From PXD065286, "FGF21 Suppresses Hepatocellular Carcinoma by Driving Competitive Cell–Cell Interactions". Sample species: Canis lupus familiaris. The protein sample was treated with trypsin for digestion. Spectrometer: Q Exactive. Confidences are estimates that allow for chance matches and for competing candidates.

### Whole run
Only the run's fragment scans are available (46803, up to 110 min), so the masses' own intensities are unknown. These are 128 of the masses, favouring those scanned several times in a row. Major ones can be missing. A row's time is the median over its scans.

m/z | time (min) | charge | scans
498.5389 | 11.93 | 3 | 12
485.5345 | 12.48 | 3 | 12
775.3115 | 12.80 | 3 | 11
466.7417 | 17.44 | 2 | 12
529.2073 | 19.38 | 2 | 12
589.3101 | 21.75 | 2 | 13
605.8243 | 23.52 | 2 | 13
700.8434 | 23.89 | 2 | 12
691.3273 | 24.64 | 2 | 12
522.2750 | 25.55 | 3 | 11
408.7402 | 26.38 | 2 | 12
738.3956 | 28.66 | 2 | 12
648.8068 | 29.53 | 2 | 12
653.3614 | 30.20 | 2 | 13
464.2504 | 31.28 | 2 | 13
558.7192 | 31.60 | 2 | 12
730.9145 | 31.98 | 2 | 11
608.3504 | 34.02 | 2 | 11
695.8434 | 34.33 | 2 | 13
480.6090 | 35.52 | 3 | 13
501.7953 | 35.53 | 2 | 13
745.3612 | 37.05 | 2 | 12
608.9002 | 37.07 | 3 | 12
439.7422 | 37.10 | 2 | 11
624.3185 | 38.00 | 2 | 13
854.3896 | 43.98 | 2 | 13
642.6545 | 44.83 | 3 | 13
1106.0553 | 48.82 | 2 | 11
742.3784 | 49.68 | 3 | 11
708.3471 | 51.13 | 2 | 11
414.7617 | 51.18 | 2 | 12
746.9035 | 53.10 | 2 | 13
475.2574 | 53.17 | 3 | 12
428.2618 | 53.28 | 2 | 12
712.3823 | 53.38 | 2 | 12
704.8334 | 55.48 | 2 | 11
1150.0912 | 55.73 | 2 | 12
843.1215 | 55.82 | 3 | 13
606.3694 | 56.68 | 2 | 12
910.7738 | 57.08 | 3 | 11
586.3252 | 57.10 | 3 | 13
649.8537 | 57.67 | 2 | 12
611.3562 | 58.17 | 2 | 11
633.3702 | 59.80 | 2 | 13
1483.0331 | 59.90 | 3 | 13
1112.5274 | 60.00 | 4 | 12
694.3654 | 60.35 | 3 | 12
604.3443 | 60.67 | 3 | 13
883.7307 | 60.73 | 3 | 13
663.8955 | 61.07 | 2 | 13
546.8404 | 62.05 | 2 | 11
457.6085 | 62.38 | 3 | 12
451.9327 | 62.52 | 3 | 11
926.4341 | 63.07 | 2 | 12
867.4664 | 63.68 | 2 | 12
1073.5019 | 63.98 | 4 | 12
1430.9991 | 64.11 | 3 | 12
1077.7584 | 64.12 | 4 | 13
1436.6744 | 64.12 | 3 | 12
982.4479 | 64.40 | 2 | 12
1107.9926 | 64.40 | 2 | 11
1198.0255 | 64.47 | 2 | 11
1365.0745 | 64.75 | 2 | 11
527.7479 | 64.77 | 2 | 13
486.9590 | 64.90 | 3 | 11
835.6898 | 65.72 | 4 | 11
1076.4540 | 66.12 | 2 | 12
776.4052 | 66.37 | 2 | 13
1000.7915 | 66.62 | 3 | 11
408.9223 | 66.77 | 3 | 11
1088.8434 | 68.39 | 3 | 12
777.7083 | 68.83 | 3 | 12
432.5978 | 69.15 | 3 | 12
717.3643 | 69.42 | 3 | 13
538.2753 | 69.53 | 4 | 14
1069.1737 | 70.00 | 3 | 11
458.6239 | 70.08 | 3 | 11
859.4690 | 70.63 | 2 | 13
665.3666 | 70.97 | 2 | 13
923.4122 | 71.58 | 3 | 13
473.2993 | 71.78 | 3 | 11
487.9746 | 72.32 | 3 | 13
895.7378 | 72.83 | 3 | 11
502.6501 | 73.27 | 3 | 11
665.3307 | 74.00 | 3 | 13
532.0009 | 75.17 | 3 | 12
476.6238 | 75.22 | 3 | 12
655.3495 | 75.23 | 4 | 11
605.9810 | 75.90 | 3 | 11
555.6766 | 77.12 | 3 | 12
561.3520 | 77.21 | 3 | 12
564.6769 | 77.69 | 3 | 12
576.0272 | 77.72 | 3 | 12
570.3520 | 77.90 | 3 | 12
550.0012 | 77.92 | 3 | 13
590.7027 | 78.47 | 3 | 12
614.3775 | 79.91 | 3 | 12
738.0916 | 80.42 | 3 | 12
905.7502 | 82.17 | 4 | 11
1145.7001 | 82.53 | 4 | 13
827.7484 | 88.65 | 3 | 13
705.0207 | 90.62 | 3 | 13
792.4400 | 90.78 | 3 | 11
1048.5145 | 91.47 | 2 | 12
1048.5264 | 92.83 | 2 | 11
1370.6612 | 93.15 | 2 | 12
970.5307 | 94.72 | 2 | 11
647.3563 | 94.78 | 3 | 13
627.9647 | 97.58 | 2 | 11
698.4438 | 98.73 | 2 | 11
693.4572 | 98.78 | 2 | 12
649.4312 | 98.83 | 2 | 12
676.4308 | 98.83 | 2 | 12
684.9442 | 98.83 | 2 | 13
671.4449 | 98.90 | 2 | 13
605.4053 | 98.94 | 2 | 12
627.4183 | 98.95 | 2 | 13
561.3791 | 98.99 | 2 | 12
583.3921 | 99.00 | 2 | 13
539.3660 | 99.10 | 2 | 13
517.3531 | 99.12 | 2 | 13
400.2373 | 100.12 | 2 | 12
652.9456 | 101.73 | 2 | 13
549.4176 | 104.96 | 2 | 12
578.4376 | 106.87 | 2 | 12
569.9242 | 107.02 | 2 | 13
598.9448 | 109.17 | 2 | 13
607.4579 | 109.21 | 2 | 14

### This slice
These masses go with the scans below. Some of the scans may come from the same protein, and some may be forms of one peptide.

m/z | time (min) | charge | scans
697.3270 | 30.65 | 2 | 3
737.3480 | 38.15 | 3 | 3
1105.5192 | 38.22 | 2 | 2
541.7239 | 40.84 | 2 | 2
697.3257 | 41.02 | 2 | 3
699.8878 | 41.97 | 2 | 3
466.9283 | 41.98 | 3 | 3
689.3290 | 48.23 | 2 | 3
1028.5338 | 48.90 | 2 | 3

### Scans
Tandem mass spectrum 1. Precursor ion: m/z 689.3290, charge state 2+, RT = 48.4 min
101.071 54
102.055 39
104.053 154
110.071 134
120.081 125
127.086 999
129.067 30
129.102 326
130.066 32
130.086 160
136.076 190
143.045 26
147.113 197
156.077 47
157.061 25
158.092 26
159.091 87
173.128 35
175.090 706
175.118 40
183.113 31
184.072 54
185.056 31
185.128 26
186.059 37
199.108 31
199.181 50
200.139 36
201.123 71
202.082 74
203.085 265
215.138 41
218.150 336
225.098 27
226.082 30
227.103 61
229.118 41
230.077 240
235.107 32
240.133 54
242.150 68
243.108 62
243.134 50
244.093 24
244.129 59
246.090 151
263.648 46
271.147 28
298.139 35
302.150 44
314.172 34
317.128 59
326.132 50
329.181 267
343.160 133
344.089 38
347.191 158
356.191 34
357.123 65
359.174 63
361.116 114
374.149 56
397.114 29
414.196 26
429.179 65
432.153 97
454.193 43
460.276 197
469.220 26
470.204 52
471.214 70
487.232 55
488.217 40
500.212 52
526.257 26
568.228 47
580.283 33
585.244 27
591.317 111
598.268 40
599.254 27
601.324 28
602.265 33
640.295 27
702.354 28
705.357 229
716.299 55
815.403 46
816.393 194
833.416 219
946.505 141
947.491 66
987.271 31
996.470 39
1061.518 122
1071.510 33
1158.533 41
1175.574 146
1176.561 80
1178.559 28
Interpretation: AMNDLQNMLEAK (firm)
Protein: Golgin A3 (GOLGA3, A0A8C0PBI3)
Identified fragments: {"101.071": "imm(Q)", "102.055": "imm(E)", "104.053": "imm(M)", "129.102": "y1-H2O", "130.086": "y1-NH3", "147.113": "y1", "175.090": "a2", "200.139": "y2-H2O", "201.123": "y2-NH3", "202.082": "internal ND-CO", "203.085": "b2", "215.138": "internal LE-CO", "218.150": "y2", "229.118": "internal DL", "230.077": "internal ND", "242.150": "internal LQ", "243.108": "internal QN", "243.134": "internal LE", "246.090": "internal MN", "314.172": "internal LEA", "317.128": "b3", "329.181": "y3-H2O", "343.160": "internal NDL", "347.191": "y3", "356.191": "internal LQN", "359.174": "internal NML", "361.116": "internal MND", "374.149": "internal QNM", "432.153": "b4", "460.276": "y4", "487.232": "internal LQNM", "488.217": "internal NMLE", "591.317": "y5", "705.357": "y6", "815.403": "y7-H2O", "816.393": "y7-NH3", "833.416": "y7", "946.505": "y8", "1061.518": "y9", "1158.533": "y10-NH3", "1175.574": "y10"}

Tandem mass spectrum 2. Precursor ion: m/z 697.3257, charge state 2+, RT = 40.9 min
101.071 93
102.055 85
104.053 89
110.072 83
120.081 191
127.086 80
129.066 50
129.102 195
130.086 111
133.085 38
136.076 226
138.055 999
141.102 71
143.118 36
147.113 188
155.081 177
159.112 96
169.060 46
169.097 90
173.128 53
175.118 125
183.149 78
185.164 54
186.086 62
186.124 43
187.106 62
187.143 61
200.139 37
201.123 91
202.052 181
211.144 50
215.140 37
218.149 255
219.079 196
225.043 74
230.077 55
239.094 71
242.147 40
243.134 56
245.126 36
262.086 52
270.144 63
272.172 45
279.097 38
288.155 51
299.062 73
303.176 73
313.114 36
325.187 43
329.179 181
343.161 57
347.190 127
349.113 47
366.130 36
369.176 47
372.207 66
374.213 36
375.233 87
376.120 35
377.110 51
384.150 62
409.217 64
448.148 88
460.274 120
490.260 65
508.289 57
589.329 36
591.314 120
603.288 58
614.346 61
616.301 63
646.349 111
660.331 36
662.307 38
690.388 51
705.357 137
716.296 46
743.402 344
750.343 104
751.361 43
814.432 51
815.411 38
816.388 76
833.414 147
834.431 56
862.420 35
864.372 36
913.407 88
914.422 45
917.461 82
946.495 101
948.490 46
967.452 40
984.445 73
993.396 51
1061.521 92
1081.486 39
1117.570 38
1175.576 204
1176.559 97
Against scan 1, this peptide measures about 15.99 Da heavier. The peaks in common include that scan's y3, y4, y5, y6, y7, y8, y9 and y10. Shifted by that mass: that scan's b2 to 219.079, b4 to 448.148.
Interpretation: AM(ox)NDLQNMLEAK (firm)
Protein: Golgin A3 (GOLGA3, A0A8C0PBI3)
Identified fragments: {"101.071": "imm(Q)", "102.055": "imm(E)", "104.053": "imm(M)", "129.102": "y1-H2O", "130.086": "y1-NH3", "147.113": "y1", "155.081": "b2-CH4SO", "200.139": "y2-H2O", "201.123": "y2-NH3", "218.149": "y2", "219.079": "b2", "329.179": "y3-H2O", "343.161": "internal NDL", "347.190": "y3", "377.110": "internal M(ox)ND", "384.150": "b4-CH4SO", "448.148": "b4", "460.274": "y4", "591.314": "y5", "705.357": "y6", "815.411": "y7-H2O", "816.388": "y7-NH3", "833.414": "y7", "946.495": "y8", "1061.521": "y9", "1175.576": "y10"}

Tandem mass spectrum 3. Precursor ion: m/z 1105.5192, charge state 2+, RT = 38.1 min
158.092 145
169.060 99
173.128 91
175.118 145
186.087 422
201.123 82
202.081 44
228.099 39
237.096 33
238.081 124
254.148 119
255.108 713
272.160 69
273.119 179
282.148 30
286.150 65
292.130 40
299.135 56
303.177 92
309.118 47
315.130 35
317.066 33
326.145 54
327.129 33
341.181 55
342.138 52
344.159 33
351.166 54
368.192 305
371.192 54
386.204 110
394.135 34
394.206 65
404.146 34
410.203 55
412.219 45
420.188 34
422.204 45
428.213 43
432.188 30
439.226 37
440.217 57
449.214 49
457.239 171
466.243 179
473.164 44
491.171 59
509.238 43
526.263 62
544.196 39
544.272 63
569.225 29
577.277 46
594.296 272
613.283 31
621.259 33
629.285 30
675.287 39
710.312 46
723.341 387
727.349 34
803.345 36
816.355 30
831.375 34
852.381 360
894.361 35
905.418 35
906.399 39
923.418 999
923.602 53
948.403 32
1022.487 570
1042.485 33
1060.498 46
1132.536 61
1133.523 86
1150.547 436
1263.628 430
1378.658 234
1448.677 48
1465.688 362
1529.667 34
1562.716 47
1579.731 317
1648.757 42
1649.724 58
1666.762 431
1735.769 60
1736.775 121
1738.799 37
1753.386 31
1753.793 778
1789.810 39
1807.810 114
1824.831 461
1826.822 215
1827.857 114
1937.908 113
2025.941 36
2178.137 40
Interpretation: NASLASSNSDLQVAEEQYQR (firm)
Protein: Golgin A3 (GOLGA3, A0A8C0PBI3)
Identified fragments: {"158.092": "a2", "169.060": "b2-NH3", "173.128": "internal SL-CO", "175.118": "y1", "186.087": "b2", "201.123": "internal SL", "202.081": "internal SN", "254.148": "internal ASL-H2O", "255.108": "b3-H2O", "272.160": "internal ASL", "273.119": "b3", "286.150": "y2-NH3", "292.130": "internal QY", "303.177": "y2", "368.192": "b4-H2O", "386.204": "b4", "420.188": "internal QYQ", "428.213": "internal QVAE", "439.226": "b5-H2O", "440.217": "b5-NH3", "449.214": "y3-NH3", "457.239": "b5", "466.243": "y3", "526.263": "b6-H2O", "544.272": "b6", "577.277": "y4-NH3", "594.296": "y4", "723.341": "y5", "852.381": "y6", "906.399": "y7-NH3", "923.418": "y7", "1022.487": "y8", "1042.485": "b11-H2O", "1132.536": "y9-H2O", "1133.523": "y9-NH3", "1150.547": "y9", "1263.628": "y10", "1378.658": "y11", "1465.688": "y12", "1562.716": "y13-NH3", "1579.731": "y13", "1648.757": "y14-H2O", "1649.724": "y14-NH3", "1666.762": "y14", "1735.769": "y15-H2O", "1736.775": "y15-NH3", "1753.793": "y15", "1807.810": "y16-NH3", "1824.831": "y16", "1937.908": "y17"}

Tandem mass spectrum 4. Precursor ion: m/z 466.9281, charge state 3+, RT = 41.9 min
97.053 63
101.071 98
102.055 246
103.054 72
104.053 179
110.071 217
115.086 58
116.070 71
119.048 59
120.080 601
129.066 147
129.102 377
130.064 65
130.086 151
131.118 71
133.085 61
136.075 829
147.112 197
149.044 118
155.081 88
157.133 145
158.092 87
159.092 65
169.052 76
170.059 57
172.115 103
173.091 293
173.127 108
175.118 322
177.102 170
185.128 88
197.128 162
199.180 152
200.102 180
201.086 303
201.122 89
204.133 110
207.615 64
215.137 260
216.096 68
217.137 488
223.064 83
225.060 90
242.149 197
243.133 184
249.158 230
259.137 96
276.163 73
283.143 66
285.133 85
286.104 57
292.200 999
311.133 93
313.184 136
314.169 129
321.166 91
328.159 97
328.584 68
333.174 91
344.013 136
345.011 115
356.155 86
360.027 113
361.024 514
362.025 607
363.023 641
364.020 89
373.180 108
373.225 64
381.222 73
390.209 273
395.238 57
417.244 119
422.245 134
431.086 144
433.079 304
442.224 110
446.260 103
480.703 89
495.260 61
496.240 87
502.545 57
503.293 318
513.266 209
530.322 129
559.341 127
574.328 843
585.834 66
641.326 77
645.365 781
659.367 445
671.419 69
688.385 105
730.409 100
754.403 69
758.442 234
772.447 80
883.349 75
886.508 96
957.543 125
Interpretation: AELQAQLAALNTR (firm)
Protein: Golgin A3 (GOLGA3, A0A8C0PBI3)
Identified fragments: {"101.071": "imm(Q)", "102.055": "imm(E)", "158.092": "y1-NH3", "173.091": "a2", "175.118": "y1", "201.086": "b2", "259.137": "y2-NH3", "276.163": "y2", "313.184": "internal LQA", "314.169": "b3", "328.159": "internal QAQ", "373.180": "y3-NH3", "390.209": "y3", "442.224": "b4", "495.260": "b5-H2O", "496.240": "b5-NH3", "503.293": "y4", "513.266": "b5", "574.328": "y5", "641.326": "b6", "645.365": "y6", "754.403": "b7", "758.442": "y7", "886.508": "y8", "957.543": "y9"}

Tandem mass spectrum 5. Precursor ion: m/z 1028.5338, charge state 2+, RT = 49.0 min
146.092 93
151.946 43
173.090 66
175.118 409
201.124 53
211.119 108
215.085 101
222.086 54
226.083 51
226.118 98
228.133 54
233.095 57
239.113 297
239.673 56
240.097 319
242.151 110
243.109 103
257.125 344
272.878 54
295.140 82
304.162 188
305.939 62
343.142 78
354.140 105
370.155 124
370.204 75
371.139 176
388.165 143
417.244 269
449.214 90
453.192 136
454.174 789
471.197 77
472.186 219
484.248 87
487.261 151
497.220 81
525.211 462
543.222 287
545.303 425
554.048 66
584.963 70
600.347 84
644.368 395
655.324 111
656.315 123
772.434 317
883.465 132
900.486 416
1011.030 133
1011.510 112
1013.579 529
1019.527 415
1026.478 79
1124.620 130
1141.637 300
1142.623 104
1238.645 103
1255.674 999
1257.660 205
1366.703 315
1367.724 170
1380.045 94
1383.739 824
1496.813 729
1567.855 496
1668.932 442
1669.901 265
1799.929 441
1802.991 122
Interpretation: QQMTALQNQLQQVQLER (firm)
Protein: Golgin A3 (GOLGA3, A0A8C0PBI3)
Identified fragments: {"173.090": "internal TA", "175.118": "y1", "215.085": "internal MT-H2O", "228.133": "internal QV", "233.095": "internal MT", "239.113": "b2-H2O", "240.097": "b2-NH3", "242.151": "internal LQ", "243.109": "internal QN", "257.125": "b2", "304.162": "y2", "370.155": "b3-H2O", "371.139": "b3-NH3", "388.165": "b3", "417.244": "y3", "471.197": "b4-H2O", "472.186": "b4-NH3", "484.248": "internal LQNQ", "543.222": "b5-NH3", "545.303": "y4", "644.368": "y5", "655.324": "b6-H2O", "656.315": "b6-NH3", "772.434": "y6", "883.465": "y7-NH3", "900.486": "y7", "1013.579": "y8", "1019.527": "precursor-H2O^2+", "1026.478": "b9-NH3", "1124.620": "y9-NH3", "1141.637": "y9", "1238.645": "y10-NH3", "1255.674": "y10", "1366.703": "y11-NH3", "1383.739": "y11", "1496.813": "y12", "1567.855": "y13", "1799.929": "y15"}

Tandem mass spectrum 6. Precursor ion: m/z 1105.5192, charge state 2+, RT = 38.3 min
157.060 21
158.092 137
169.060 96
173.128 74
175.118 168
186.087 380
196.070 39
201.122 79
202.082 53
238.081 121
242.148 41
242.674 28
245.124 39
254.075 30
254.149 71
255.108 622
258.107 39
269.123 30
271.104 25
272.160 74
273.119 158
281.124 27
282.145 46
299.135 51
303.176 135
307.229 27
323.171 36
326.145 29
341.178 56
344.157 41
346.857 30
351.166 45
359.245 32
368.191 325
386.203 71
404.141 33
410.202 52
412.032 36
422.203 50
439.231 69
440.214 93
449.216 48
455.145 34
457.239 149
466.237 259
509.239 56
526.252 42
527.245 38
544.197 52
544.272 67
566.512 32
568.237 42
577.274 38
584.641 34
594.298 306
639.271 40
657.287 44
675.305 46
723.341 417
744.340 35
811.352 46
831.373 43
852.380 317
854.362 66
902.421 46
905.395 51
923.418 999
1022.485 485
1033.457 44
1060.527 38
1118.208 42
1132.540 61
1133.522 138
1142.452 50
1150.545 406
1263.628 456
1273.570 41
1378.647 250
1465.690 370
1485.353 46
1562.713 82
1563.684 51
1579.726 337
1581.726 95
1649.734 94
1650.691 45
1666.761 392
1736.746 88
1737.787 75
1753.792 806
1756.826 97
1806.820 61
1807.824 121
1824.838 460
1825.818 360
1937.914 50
The same precursor as scan 3 and at about the same time. The peaks in common include that scan's y10, y11, y12, y13, y14, y15, y16 and y17.
Interpretation: NASLASSNSDLQVAEEQYQR (firm)
Protein: Golgin A3 (GOLGA3, A0A8C0PBI3)
Identified fragments: {"158.092": "a2", "169.060": "b2-NH3", "173.128": "internal SL-CO", "175.118": "y1", "186.087": "b2", "201.122": "internal SL", "202.082": "internal SN", "242.148": "internal LQ", "245.124": "a3", "254.149": "internal ASL-H2O", "255.108": "b3-H2O", "258.107": "internal EQ", "272.160": "internal ASL", "273.119": "b3", "303.176": "y2", "368.191": "b4-H2O", "386.203": "b4", "404.141": "internal SNSD", "439.231": "b5-H2O", "440.214": "b5-NH3", "449.216": "y3-NH3", "457.239": "b5", "466.237": "y3", "527.245": "b6-NH3", "544.272": "b6", "577.274": "y4-NH3", "594.298": "y4", "723.341": "y5", "852.380": "y6", "923.418": "y7", "1022.485": "y8", "1132.540": "y9-H2O", "1133.522": "y9-NH3", "1150.545": "y9", "1263.628": "y10", "1378.647": "y11", "1465.690": "y12", "1562.713": "y13-NH3", "1579.726": "y13", "1649.734": "y14-NH3", "1666.761": "y14", "1753.792": "y15", "1806.820": "y16-H2O", "1807.824": "y16-H2O isotope", "1824.838": "y16", "1937.914": "y17"}

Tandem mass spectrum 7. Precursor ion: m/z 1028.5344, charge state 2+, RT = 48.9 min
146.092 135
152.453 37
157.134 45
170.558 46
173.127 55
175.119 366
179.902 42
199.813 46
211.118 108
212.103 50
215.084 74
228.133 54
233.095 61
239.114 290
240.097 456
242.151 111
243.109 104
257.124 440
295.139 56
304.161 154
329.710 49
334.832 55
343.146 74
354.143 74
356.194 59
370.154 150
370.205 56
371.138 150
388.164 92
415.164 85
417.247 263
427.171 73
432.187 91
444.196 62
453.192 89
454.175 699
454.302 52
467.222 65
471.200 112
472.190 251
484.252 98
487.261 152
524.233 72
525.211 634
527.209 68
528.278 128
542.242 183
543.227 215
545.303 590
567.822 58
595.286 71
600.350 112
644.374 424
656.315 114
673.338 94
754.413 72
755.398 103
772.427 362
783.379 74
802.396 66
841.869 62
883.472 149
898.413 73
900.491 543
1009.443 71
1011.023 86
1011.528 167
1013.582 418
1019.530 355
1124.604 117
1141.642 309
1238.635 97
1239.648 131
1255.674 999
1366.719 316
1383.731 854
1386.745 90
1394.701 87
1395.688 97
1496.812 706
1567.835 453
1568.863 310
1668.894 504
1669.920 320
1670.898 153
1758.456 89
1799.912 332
Same precursor as scan 5 and at about the same time. The peaks in common include that scan's y7, y8, y9, y10, y11, y12, y13 and y15.
Interpretation: QQMTALQNQLQQVQLER (firm)
Protein: Golgin A3 (GOLGA3, A0A8C0PBI3)
Identified fragments: {"175.119": "y1", "215.084": "internal MT-H2O", "228.133": "internal QV", "233.095": "internal MT", "239.114": "b2-H2O", "240.097": "b2-NH3", "242.151": "internal LQ", "243.109": "internal QN", "257.124": "b2", "304.161": "y2", "356.194": "internal LQN", "370.154": "b3-H2O", "370.205": "internal QLQ", "371.138": "b3-NH3", "388.164": "b3", "417.247": "y3", "471.200": "b4-H2O", "472.190": "b4-NH3", "484.252": "internal LQNQ", "528.278": "y4-NH3", "542.242": "b5-H2O", "543.227": "b5-NH3", "545.303": "y4", "644.374": "y5", "656.315": "b6-NH3", "673.338": "b6", "754.413": "y6-H2O", "755.398": "y6-NH3", "772.427": "y6", "783.379": "b7-H2O", "883.472": "y7-NH3", "898.413": "b8-NH3", "900.491": "y7", "1013.582": "y8", "1019.530": "precursor-H2O^2+", "1124.604": "y9-NH3", "1141.642": "y9", "1238.635": "y10-NH3", "1239.648": "y10-NH3 isotope", "1255.674": "y10", "1366.719": "y11-NH3", "1383.731": "y11", "1394.701": "b12-H2O", "1395.688": "b12-NH3", "1496.812": "y12", "1567.835": "y13", "1668.894": "y14", "1799.912": "y15"}

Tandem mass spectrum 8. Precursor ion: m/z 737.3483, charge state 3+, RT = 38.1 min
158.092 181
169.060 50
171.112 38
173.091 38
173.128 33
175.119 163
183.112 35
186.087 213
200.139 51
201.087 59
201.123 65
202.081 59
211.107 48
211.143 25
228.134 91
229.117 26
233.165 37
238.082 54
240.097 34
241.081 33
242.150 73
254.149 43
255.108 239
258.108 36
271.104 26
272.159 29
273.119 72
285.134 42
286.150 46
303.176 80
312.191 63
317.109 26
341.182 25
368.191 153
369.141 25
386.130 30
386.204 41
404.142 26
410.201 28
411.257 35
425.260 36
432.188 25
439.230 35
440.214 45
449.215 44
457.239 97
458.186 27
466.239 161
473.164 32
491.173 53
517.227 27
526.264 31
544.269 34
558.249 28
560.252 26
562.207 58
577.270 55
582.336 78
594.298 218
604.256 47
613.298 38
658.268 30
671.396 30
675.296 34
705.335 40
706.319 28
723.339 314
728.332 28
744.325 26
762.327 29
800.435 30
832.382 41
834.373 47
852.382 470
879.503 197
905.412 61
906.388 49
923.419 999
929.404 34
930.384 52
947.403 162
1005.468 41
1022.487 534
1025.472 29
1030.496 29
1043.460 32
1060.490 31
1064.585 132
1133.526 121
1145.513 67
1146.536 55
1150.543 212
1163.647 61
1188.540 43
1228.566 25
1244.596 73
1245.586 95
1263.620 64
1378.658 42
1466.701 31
The same neutral mass as scan 3, in a different charge state and at about the same time. Recurring here: that scan's y4, y5, y6, y7, y8, y9, y10 and y11.
Interpretation: NASLASSNSDLQVAEEQYQR (firm)
Protein: Golgin A3 (GOLGA3, A0A8C0PBI3)
Identified fragments: {"158.092": "a2", "169.060": "b2-NH3", "171.112": "internal VA", "173.091": "internal AE-CO", "173.128": "internal SL-CO", "175.119": "y1", "183.112": "internal SL-H2O", "186.087": "b2", "200.139": "internal QV-CO", "201.087": "internal AE", "201.123": "internal SL", "202.081": "internal SN", "228.134": "internal QV", "229.117": "internal DL", "240.097": "internal EQ-H2O", "242.150": "internal LQ", "254.149": "internal ASL-H2O", "255.108": "b3-H2O", "258.108": "internal EQ", "272.159": "internal ASL", "273.119": "b3", "286.150": "y2-NH3", "303.176": "y2", "317.109": "internal NSD", "368.191": "b4-H2O", "386.204": "b4", "404.142": "internal SNSD", "439.230": "b5-H2O", "440.214": "b5-NH3", "449.215": "y3-NH3", "457.239": "b5", "458.186": "internal AEEQ", "466.239": "y3", "526.264": "b6-H2O", "544.269": "b6", "577.270": "y4-NH3", "594.298": "y4", "613.298": "b7-H2O", "705.335": "y5-H2O", "706.319": "y5-NH3", "723.339": "y5", "832.382": "b9", "834.373": "y6-H2O", "852.382": "y6", "905.412": "y7-H2O", "906.388": "y7-NH3", "923.419": "y7", "930.384": "b10-NH3", "947.403": "b10", "1005.468": "y8-NH3", "1022.487": "y8", "1043.460": "b11-NH3", "1060.490": "b11", "1133.526": "y9-NH3", "1150.543": "y9", "1188.540": "b12", "1263.620": "y10", "1378.658": "y11"}
Likely also present: TPIVGQPSIPGGPVR, 2+, precursor 737.92. Ions: b3 312.191, b4 411.257, y6 582.336, y9 879.503, y11 1064.585, y12 1163.647

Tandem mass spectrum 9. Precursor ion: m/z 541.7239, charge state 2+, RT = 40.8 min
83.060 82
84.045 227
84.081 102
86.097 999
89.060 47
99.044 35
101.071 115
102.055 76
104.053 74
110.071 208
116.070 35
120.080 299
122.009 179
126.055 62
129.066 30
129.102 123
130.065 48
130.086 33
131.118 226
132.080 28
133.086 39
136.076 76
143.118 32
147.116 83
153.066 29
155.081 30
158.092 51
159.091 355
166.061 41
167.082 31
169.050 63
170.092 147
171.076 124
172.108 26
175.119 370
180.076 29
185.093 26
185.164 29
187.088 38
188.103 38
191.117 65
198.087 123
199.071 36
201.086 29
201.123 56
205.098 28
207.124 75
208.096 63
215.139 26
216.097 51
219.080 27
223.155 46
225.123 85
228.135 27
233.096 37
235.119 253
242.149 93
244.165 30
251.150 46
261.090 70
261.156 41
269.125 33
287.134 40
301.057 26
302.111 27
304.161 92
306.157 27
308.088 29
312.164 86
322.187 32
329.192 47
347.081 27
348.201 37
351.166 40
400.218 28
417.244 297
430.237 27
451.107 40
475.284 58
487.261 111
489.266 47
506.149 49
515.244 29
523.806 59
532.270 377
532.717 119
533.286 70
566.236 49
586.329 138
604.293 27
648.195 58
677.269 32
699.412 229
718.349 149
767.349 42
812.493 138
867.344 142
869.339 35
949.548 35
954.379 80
Interpretation: QSC[+45.9877]WDLER (good)
Protein: Golgin A3 (GOLGA3, A0A8C0PBI3)
Identified fragments: {"84.045": "imm(E-H2O)", "86.097": "imm(L/I)", "101.071": "a1", "102.055": "imm(E)", "158.092": "y1-NH3", "159.091": "imm(W)", "175.119": "y1", "188.103": "a2", "198.087": "b2-H2O", "199.071": "b2-NH3", "216.097": "b2", "287.134": "y2-NH3", "302.111": "internal WD", "304.161": "y2", "347.081": "b3-H2O", "351.166": "y5-NH3^2+", "400.218": "y3-NH3", "417.244": "y3", "451.107": "internal C[+45.9877]WD", "515.244": "y4-NH3", "532.270": "y4", "532.717": "precursor-H2O^2+", "718.349": "y5", "867.344": "y6", "954.379": "y7"}
Likely also present: LQMEAPHIIVGTPGR, 3+, precursor 540.30. Ions: b2 242.149, y3 329.192, y4 430.237, y5 487.261, y6 586.329, y7 699.412, y8 812.493, y9 949.548

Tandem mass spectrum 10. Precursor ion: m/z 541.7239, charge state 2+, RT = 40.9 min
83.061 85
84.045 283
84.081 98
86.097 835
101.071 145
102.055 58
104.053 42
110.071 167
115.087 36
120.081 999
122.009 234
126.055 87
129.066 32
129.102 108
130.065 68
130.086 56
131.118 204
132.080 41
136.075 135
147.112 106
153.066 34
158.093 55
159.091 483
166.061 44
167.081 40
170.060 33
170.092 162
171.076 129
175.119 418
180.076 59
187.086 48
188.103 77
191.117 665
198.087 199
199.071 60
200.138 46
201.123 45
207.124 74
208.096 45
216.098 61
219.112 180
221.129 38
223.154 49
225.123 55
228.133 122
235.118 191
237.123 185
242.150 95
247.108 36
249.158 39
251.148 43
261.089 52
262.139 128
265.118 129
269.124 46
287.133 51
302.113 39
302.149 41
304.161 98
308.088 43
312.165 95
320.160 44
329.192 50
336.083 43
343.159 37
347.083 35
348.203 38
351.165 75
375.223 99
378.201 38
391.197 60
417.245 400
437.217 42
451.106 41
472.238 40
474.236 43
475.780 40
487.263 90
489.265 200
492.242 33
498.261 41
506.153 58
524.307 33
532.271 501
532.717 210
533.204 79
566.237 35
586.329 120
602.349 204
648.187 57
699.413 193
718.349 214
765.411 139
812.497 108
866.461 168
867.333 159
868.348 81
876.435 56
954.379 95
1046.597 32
Same precursor as scan 9 and at about the same time. Recurring here: scan 9's b2, y1, y2, y3, y4, y5 and y7.
Interpretation: QSC[+45.9877]WDLER (good)
Protein: Golgin A3 (GOLGA3, A0A8C0PBI3)
Identified fragments: {"84.045": "imm(E-H2O)", "86.097": "imm(L/I)", "101.071": "a1", "102.055": "imm(E)", "158.093": "y1-NH3", "159.091": "imm(W)", "175.119": "y1", "188.103": "a2", "198.087": "b2-H2O", "199.071": "b2-NH3", "216.098": "b2", "287.133": "y2-NH3", "304.161": "y2", "347.083": "b3-H2O", "351.165": "y5-NH3^2+", "417.245": "y3", "451.106": "internal C[+45.9877]WD", "532.271": "y4", "532.717": "precursor-H2O^2+", "533.204": "precursor-NH3^2+", "648.187": "b5-H2O", "718.349": "y5", "954.379": "y7"}
Likely also present: LQMEAPHIIVGTPGR, 3+, precursor 540.30. Ions: b2 242.150, y3 329.192, y5 487.263, y6 586.329, y7 699.413, y8 812.497

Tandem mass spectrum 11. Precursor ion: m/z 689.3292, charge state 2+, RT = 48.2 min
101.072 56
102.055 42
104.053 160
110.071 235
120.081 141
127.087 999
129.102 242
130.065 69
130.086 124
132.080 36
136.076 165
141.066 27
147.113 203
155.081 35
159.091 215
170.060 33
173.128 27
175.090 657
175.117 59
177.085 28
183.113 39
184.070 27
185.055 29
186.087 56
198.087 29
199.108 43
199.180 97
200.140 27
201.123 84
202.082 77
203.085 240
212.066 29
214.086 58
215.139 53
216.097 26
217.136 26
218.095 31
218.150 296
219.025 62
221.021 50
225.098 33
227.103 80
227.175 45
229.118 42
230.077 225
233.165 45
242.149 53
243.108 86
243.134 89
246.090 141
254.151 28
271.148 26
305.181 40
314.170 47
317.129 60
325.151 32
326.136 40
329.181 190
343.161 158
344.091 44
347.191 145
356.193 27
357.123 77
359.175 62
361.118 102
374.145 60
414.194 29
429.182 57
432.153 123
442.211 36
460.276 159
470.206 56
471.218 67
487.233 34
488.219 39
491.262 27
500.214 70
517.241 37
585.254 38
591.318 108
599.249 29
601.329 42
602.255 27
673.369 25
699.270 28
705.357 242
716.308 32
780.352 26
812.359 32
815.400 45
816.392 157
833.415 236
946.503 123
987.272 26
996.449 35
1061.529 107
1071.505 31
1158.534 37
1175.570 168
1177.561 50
Same precursor as scan 1 and at about the same time. The peaks in common include that scan's y3, y4, y5, y6, y7, y8, y9 and y10.
Interpretation: AMNDLQNMLEAK (firm)
Protein: Golgin A3 (GOLGA3, A0A8C0PBI3)
Identified fragments: {"101.072": "imm(Q)", "102.055": "imm(E)", "104.053": "imm(M)", "129.102": "y1-H2O", "130.086": "y1-NH3", "147.113": "y1", "175.090": "a2", "200.140": "y2-H2O", "201.123": "y2-NH3", "203.085": "b2", "218.150": "y2", "314.170": "internal LEA", "317.129": "b3", "329.181": "y3-H2O", "343.161": "internal NDL", "347.191": "y3", "356.193": "internal LQN", "359.175": "internal NML", "361.118": "internal MND", "432.153": "b4", "460.276": "y4", "471.218": "internal NDLQ", "487.233": "internal LQNM", "488.219": "internal NMLE", "591.318": "y5", "705.357": "y6", "815.400": "y7-H2O", "816.392": "y7-NH3", "833.415": "y7", "946.503": "y8", "1061.529": "y9", "1158.534": "y10-NH3", "1175.570": "y10"}

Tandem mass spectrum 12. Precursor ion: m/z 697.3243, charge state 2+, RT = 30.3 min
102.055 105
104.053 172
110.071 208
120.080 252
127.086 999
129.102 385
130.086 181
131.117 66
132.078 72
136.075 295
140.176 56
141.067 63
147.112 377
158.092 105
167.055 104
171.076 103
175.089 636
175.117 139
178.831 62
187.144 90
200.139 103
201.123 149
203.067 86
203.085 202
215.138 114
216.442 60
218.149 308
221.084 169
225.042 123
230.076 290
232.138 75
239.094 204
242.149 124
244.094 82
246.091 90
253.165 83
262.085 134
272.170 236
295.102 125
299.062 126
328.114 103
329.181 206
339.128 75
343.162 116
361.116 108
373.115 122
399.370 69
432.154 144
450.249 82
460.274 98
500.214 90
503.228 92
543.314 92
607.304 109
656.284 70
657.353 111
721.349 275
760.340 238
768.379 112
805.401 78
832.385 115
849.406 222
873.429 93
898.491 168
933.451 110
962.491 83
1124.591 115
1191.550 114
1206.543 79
The same precursor as scan 2, but 11 min earlier. A modification may sit on another residue here, which would move the fragments between the two sites. Recurring here: that scan's y1, y2 and y4.
Interpretation: AMNDLQNM(ox)LEAK (firm)
Protein: Golgin A3 (GOLGA3, A0A8C0PBI3)
Identified fragments: {"102.055": "imm(E)", "104.053": "imm(M)", "129.102": "y1-H2O", "130.086": "y1-NH3", "147.112": "y1", "175.089": "a2", "200.139": "y2-H2O", "201.123": "y2-NH3", "203.085": "b2", "218.149": "y2", "329.181": "y3-H2O", "361.116": "internal MND", "432.154": "b4", "460.274": "y4", "503.228": "internal LQNM(ox)", "543.314": "y5-CH4SO", "607.304": "y5", "657.353": "y6-CH4SO", "721.349": "y6", "832.385": "y7-NH3", "849.406": "y7", "898.491": "y8-CH4SO", "962.491": "y8", "1191.550": "y10"}

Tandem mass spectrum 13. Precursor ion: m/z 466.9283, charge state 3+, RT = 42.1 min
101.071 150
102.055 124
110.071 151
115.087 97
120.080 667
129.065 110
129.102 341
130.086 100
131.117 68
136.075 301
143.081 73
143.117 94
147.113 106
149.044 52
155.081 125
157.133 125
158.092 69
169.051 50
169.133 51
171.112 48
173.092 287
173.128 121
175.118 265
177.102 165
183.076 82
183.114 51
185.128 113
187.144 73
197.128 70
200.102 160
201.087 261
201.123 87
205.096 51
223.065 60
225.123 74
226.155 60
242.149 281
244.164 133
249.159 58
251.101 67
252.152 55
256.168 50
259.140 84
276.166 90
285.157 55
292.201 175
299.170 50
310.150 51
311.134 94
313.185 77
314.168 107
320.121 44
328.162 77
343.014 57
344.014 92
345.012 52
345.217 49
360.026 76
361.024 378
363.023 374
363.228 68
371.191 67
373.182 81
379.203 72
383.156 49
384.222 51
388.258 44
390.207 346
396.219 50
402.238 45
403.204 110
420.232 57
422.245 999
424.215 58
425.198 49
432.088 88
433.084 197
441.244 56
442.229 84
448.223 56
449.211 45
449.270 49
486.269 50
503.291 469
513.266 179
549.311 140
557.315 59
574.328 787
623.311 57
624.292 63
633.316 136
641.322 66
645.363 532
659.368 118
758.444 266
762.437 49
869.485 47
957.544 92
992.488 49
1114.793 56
Same precursor as scan 4 and at about the same time. The peaks in common include that scan's y1, y2, y3, y4, y5, y6, y7 and y9.
Interpretation: AELQAQLAALNTR (firm)
Protein: Golgin A3 (GOLGA3, A0A8C0PBI3)
Identified fragments: {"101.071": "imm(Q)", "102.055": "imm(E)", "158.092": "y1-NH3", "173.092": "a2", "175.118": "y1", "183.076": "b2-H2O", "201.087": "b2", "252.152": "y4^2+", "259.140": "y2-NH3", "276.166": "y2", "299.170": "internal ALN", "313.185": "internal LQA", "314.168": "b3", "328.162": "internal QAQ", "371.191": "internal ELQ", "373.182": "y3-NH3", "384.222": "internal AQLA", "390.207": "y3", "424.215": "b4-H2O", "425.198": "b4-NH3", "441.244": "internal LQAQ", "442.229": "b4", "486.269": "y4-NH3", "503.291": "y4", "513.266": "b5", "574.328": "y5", "623.311": "b6-H2O", "624.292": "b6-NH3", "641.322": "b6", "645.363": "y6", "758.444": "y7", "869.485": "y8-NH3", "957.544": "y9"}

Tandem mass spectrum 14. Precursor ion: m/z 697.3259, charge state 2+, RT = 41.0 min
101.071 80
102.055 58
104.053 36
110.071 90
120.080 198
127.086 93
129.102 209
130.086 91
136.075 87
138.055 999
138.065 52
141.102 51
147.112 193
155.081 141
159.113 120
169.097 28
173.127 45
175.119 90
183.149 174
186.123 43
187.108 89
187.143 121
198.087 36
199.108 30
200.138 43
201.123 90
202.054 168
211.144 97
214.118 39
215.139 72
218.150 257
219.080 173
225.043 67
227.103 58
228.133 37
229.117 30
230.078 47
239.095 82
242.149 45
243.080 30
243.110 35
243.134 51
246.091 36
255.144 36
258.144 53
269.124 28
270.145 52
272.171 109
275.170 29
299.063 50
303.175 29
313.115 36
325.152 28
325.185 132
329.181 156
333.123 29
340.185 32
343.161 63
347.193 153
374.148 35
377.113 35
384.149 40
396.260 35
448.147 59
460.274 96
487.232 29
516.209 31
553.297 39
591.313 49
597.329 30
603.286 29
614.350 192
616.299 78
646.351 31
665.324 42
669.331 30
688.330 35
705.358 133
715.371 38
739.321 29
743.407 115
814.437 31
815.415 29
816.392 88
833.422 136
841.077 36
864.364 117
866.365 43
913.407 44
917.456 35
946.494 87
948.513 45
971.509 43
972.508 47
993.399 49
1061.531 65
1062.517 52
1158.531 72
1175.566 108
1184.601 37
The same precursor as scan 2 and at about the same time. Shared peaks include scan 2's y3, y4, y5, y6, y7, y8, y9 and y10.
Interpretation: AM(ox)NDLQNMLEAK (firm)
Protein: Golgin A3 (GOLGA3, A0A8C0PBI3)
Identified fragments: {"101.071": "imm(Q)", "102.055": "imm(E)", "104.053": "imm(M)", "129.102": "y1-H2O", "130.086": "y1-NH3", "147.112": "y1", "155.081": "b2-CH4SO", "200.138": "y2-H2O", "201.123": "y2-NH3", "218.150": "y2", "219.080": "b2", "269.124": "b3-CH4SO", "329.181": "y3-H2O", "333.123": "b3", "343.161": "internal NDL", "347.193": "y3", "374.148": "internal QNM", "377.113": "internal M(ox)ND", "384.149": "b4-CH4SO", "448.147": "b4", "460.274": "y4", "487.232": "internal LQNM", "591.313": "y5", "665.324": "precursor-CH4SO^2+", "688.330": "precursor-H2O^2+", "705.358": "y6", "815.415": "y7-H2O", "816.392": "y7-NH3", "833.422": "y7", "946.494": "y8", "1061.531": "y9", "1158.531": "y10-NH3", "1175.566": "y10"}

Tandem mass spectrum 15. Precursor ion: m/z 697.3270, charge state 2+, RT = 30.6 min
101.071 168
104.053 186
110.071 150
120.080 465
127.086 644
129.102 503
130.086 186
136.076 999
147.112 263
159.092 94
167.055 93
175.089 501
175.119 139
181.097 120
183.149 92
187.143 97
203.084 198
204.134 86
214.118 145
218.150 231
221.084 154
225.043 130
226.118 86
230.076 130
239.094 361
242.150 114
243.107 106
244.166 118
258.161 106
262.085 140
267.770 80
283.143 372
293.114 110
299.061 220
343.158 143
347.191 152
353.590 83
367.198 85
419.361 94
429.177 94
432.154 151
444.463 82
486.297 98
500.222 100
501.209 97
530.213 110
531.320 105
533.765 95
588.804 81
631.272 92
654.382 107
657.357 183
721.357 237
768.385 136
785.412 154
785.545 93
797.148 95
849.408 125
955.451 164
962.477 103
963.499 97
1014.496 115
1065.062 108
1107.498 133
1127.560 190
Same precursor as scan 14, but 10 min earlier. A modification may sit on another residue here, which would move the fragments between the two sites. Shared peaks include scan 14's y1, y2 and y3.
Interpretation: AMNDLQNM(ox)LEAK (firm)
Protein: Golgin A3 (GOLGA3, A0A8C0PBI3)
Identified fragments: {"101.071": "imm(Q)", "104.053": "imm(M)", "129.102": "y1-H2O", "130.086": "y1-NH3", "147.112": "y1", "175.089": "a2", "203.084": "b2", "218.150": "y2", "347.191": "y3", "432.154": "b4", "657.357": "y6-CH4SO", "721.357": "y6", "785.412": "y7-CH4SO", "849.408": "y7", "1127.560": "y10-CH4SO"}

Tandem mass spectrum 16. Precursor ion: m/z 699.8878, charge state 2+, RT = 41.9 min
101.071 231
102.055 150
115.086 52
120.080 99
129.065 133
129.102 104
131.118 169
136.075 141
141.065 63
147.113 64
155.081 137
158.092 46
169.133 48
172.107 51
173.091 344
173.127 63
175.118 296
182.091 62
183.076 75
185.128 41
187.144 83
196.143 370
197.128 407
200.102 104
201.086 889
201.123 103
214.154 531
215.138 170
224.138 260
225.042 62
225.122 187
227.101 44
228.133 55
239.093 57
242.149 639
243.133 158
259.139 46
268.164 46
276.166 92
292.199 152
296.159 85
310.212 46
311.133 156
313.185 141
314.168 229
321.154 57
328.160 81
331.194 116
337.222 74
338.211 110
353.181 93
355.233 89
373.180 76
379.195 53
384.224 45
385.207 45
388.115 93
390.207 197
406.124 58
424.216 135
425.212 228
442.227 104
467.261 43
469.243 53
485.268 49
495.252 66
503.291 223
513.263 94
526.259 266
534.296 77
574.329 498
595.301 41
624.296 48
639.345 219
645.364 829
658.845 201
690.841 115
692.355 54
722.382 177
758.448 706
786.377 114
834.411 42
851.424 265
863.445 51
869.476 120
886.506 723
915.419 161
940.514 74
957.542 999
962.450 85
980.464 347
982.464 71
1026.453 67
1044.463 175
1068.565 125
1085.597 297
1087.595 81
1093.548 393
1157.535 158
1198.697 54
The same neutral mass as scan 4, at another charge and at about the same time. The peaks in common include scan 4's y2, y3, y4, y5, y6, y7, y8 and y9.
Interpretation: AELQAQLAALNTR (firm)
Protein: Golgin A3 (GOLGA3, A0A8C0PBI3)
Identified fragments: {"101.071": "imm(Q)", "102.055": "imm(E)", "158.092": "y1-NH3", "172.107": "internal QA-CO", "173.091": "a2", "175.118": "y1", "183.076": "b2-H2O", "185.128": "internal LA", "200.102": "internal QA", "201.086": "b2", "215.138": "internal EL-CO", "225.122": "internal EL-H2O", "228.133": "internal LN", "243.133": "internal EL", "259.139": "y2-NH3", "276.166": "y2", "296.159": "b3-H2O", "313.185": "internal LQA", "314.168": "b3", "328.160": "internal QAQ", "373.180": "y3-NH3", "384.224": "internal AQLA", "390.207": "y3", "424.216": "b4-H2O", "442.227": "b4", "485.268": "a5", "495.252": "b5-H2O", "503.291": "y4", "513.263": "b5", "534.296": "y10-H2O^2+", "574.329": "y5", "624.296": "b6-NH3", "645.364": "y6", "758.448": "y7", "869.476": "y8-NH3", "886.506": "y8", "940.514": "y9-NH3", "957.542": "y9", "1068.565": "y10-NH3", "1085.597": "y10"}
Likely also present: QLLEEM(ox)LTSYR, 2+, precursor 699.85. Ions: b2 242.149, b3 355.233, y3 425.212, y4 526.259, y5 639.345, y6 786.377, y7 915.419, y8 1044.463

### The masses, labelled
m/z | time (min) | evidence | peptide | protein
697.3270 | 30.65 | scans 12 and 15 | AMNDLQNM(ox)LEAK | GOLGA3
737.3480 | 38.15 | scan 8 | NASLASSNSDLQVAEEQYQR | GOLGA3
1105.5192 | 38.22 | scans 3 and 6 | NASLASSNSDLQVAEEQYQR | GOLGA3
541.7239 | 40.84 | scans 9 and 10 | QSC[+45.9877]WDLER | GOLGA3
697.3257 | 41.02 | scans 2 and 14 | AM(ox)NDLQNMLEAK | GOLGA3
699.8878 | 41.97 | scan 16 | AELQAQLAALNTR | GOLGA3
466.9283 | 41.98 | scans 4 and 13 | AELQAQLAALNTR | GOLGA3
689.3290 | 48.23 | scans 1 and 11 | AMNDLQNMLEAK | GOLGA3
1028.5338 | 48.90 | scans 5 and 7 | QQMTALQNQLQQVQLER | GOLGA3

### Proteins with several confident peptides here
- Scans 1, 2, 3, 4, 5, 6, 7, 8, 9, 10, 11, 12, 13, 14, 15 and 16: 5 peptides of Golgin A3 (GOLGA3, A0A8C0PBI3). These scans cover residues 426-438, 465-504 and 528-544 of its 1498 residues.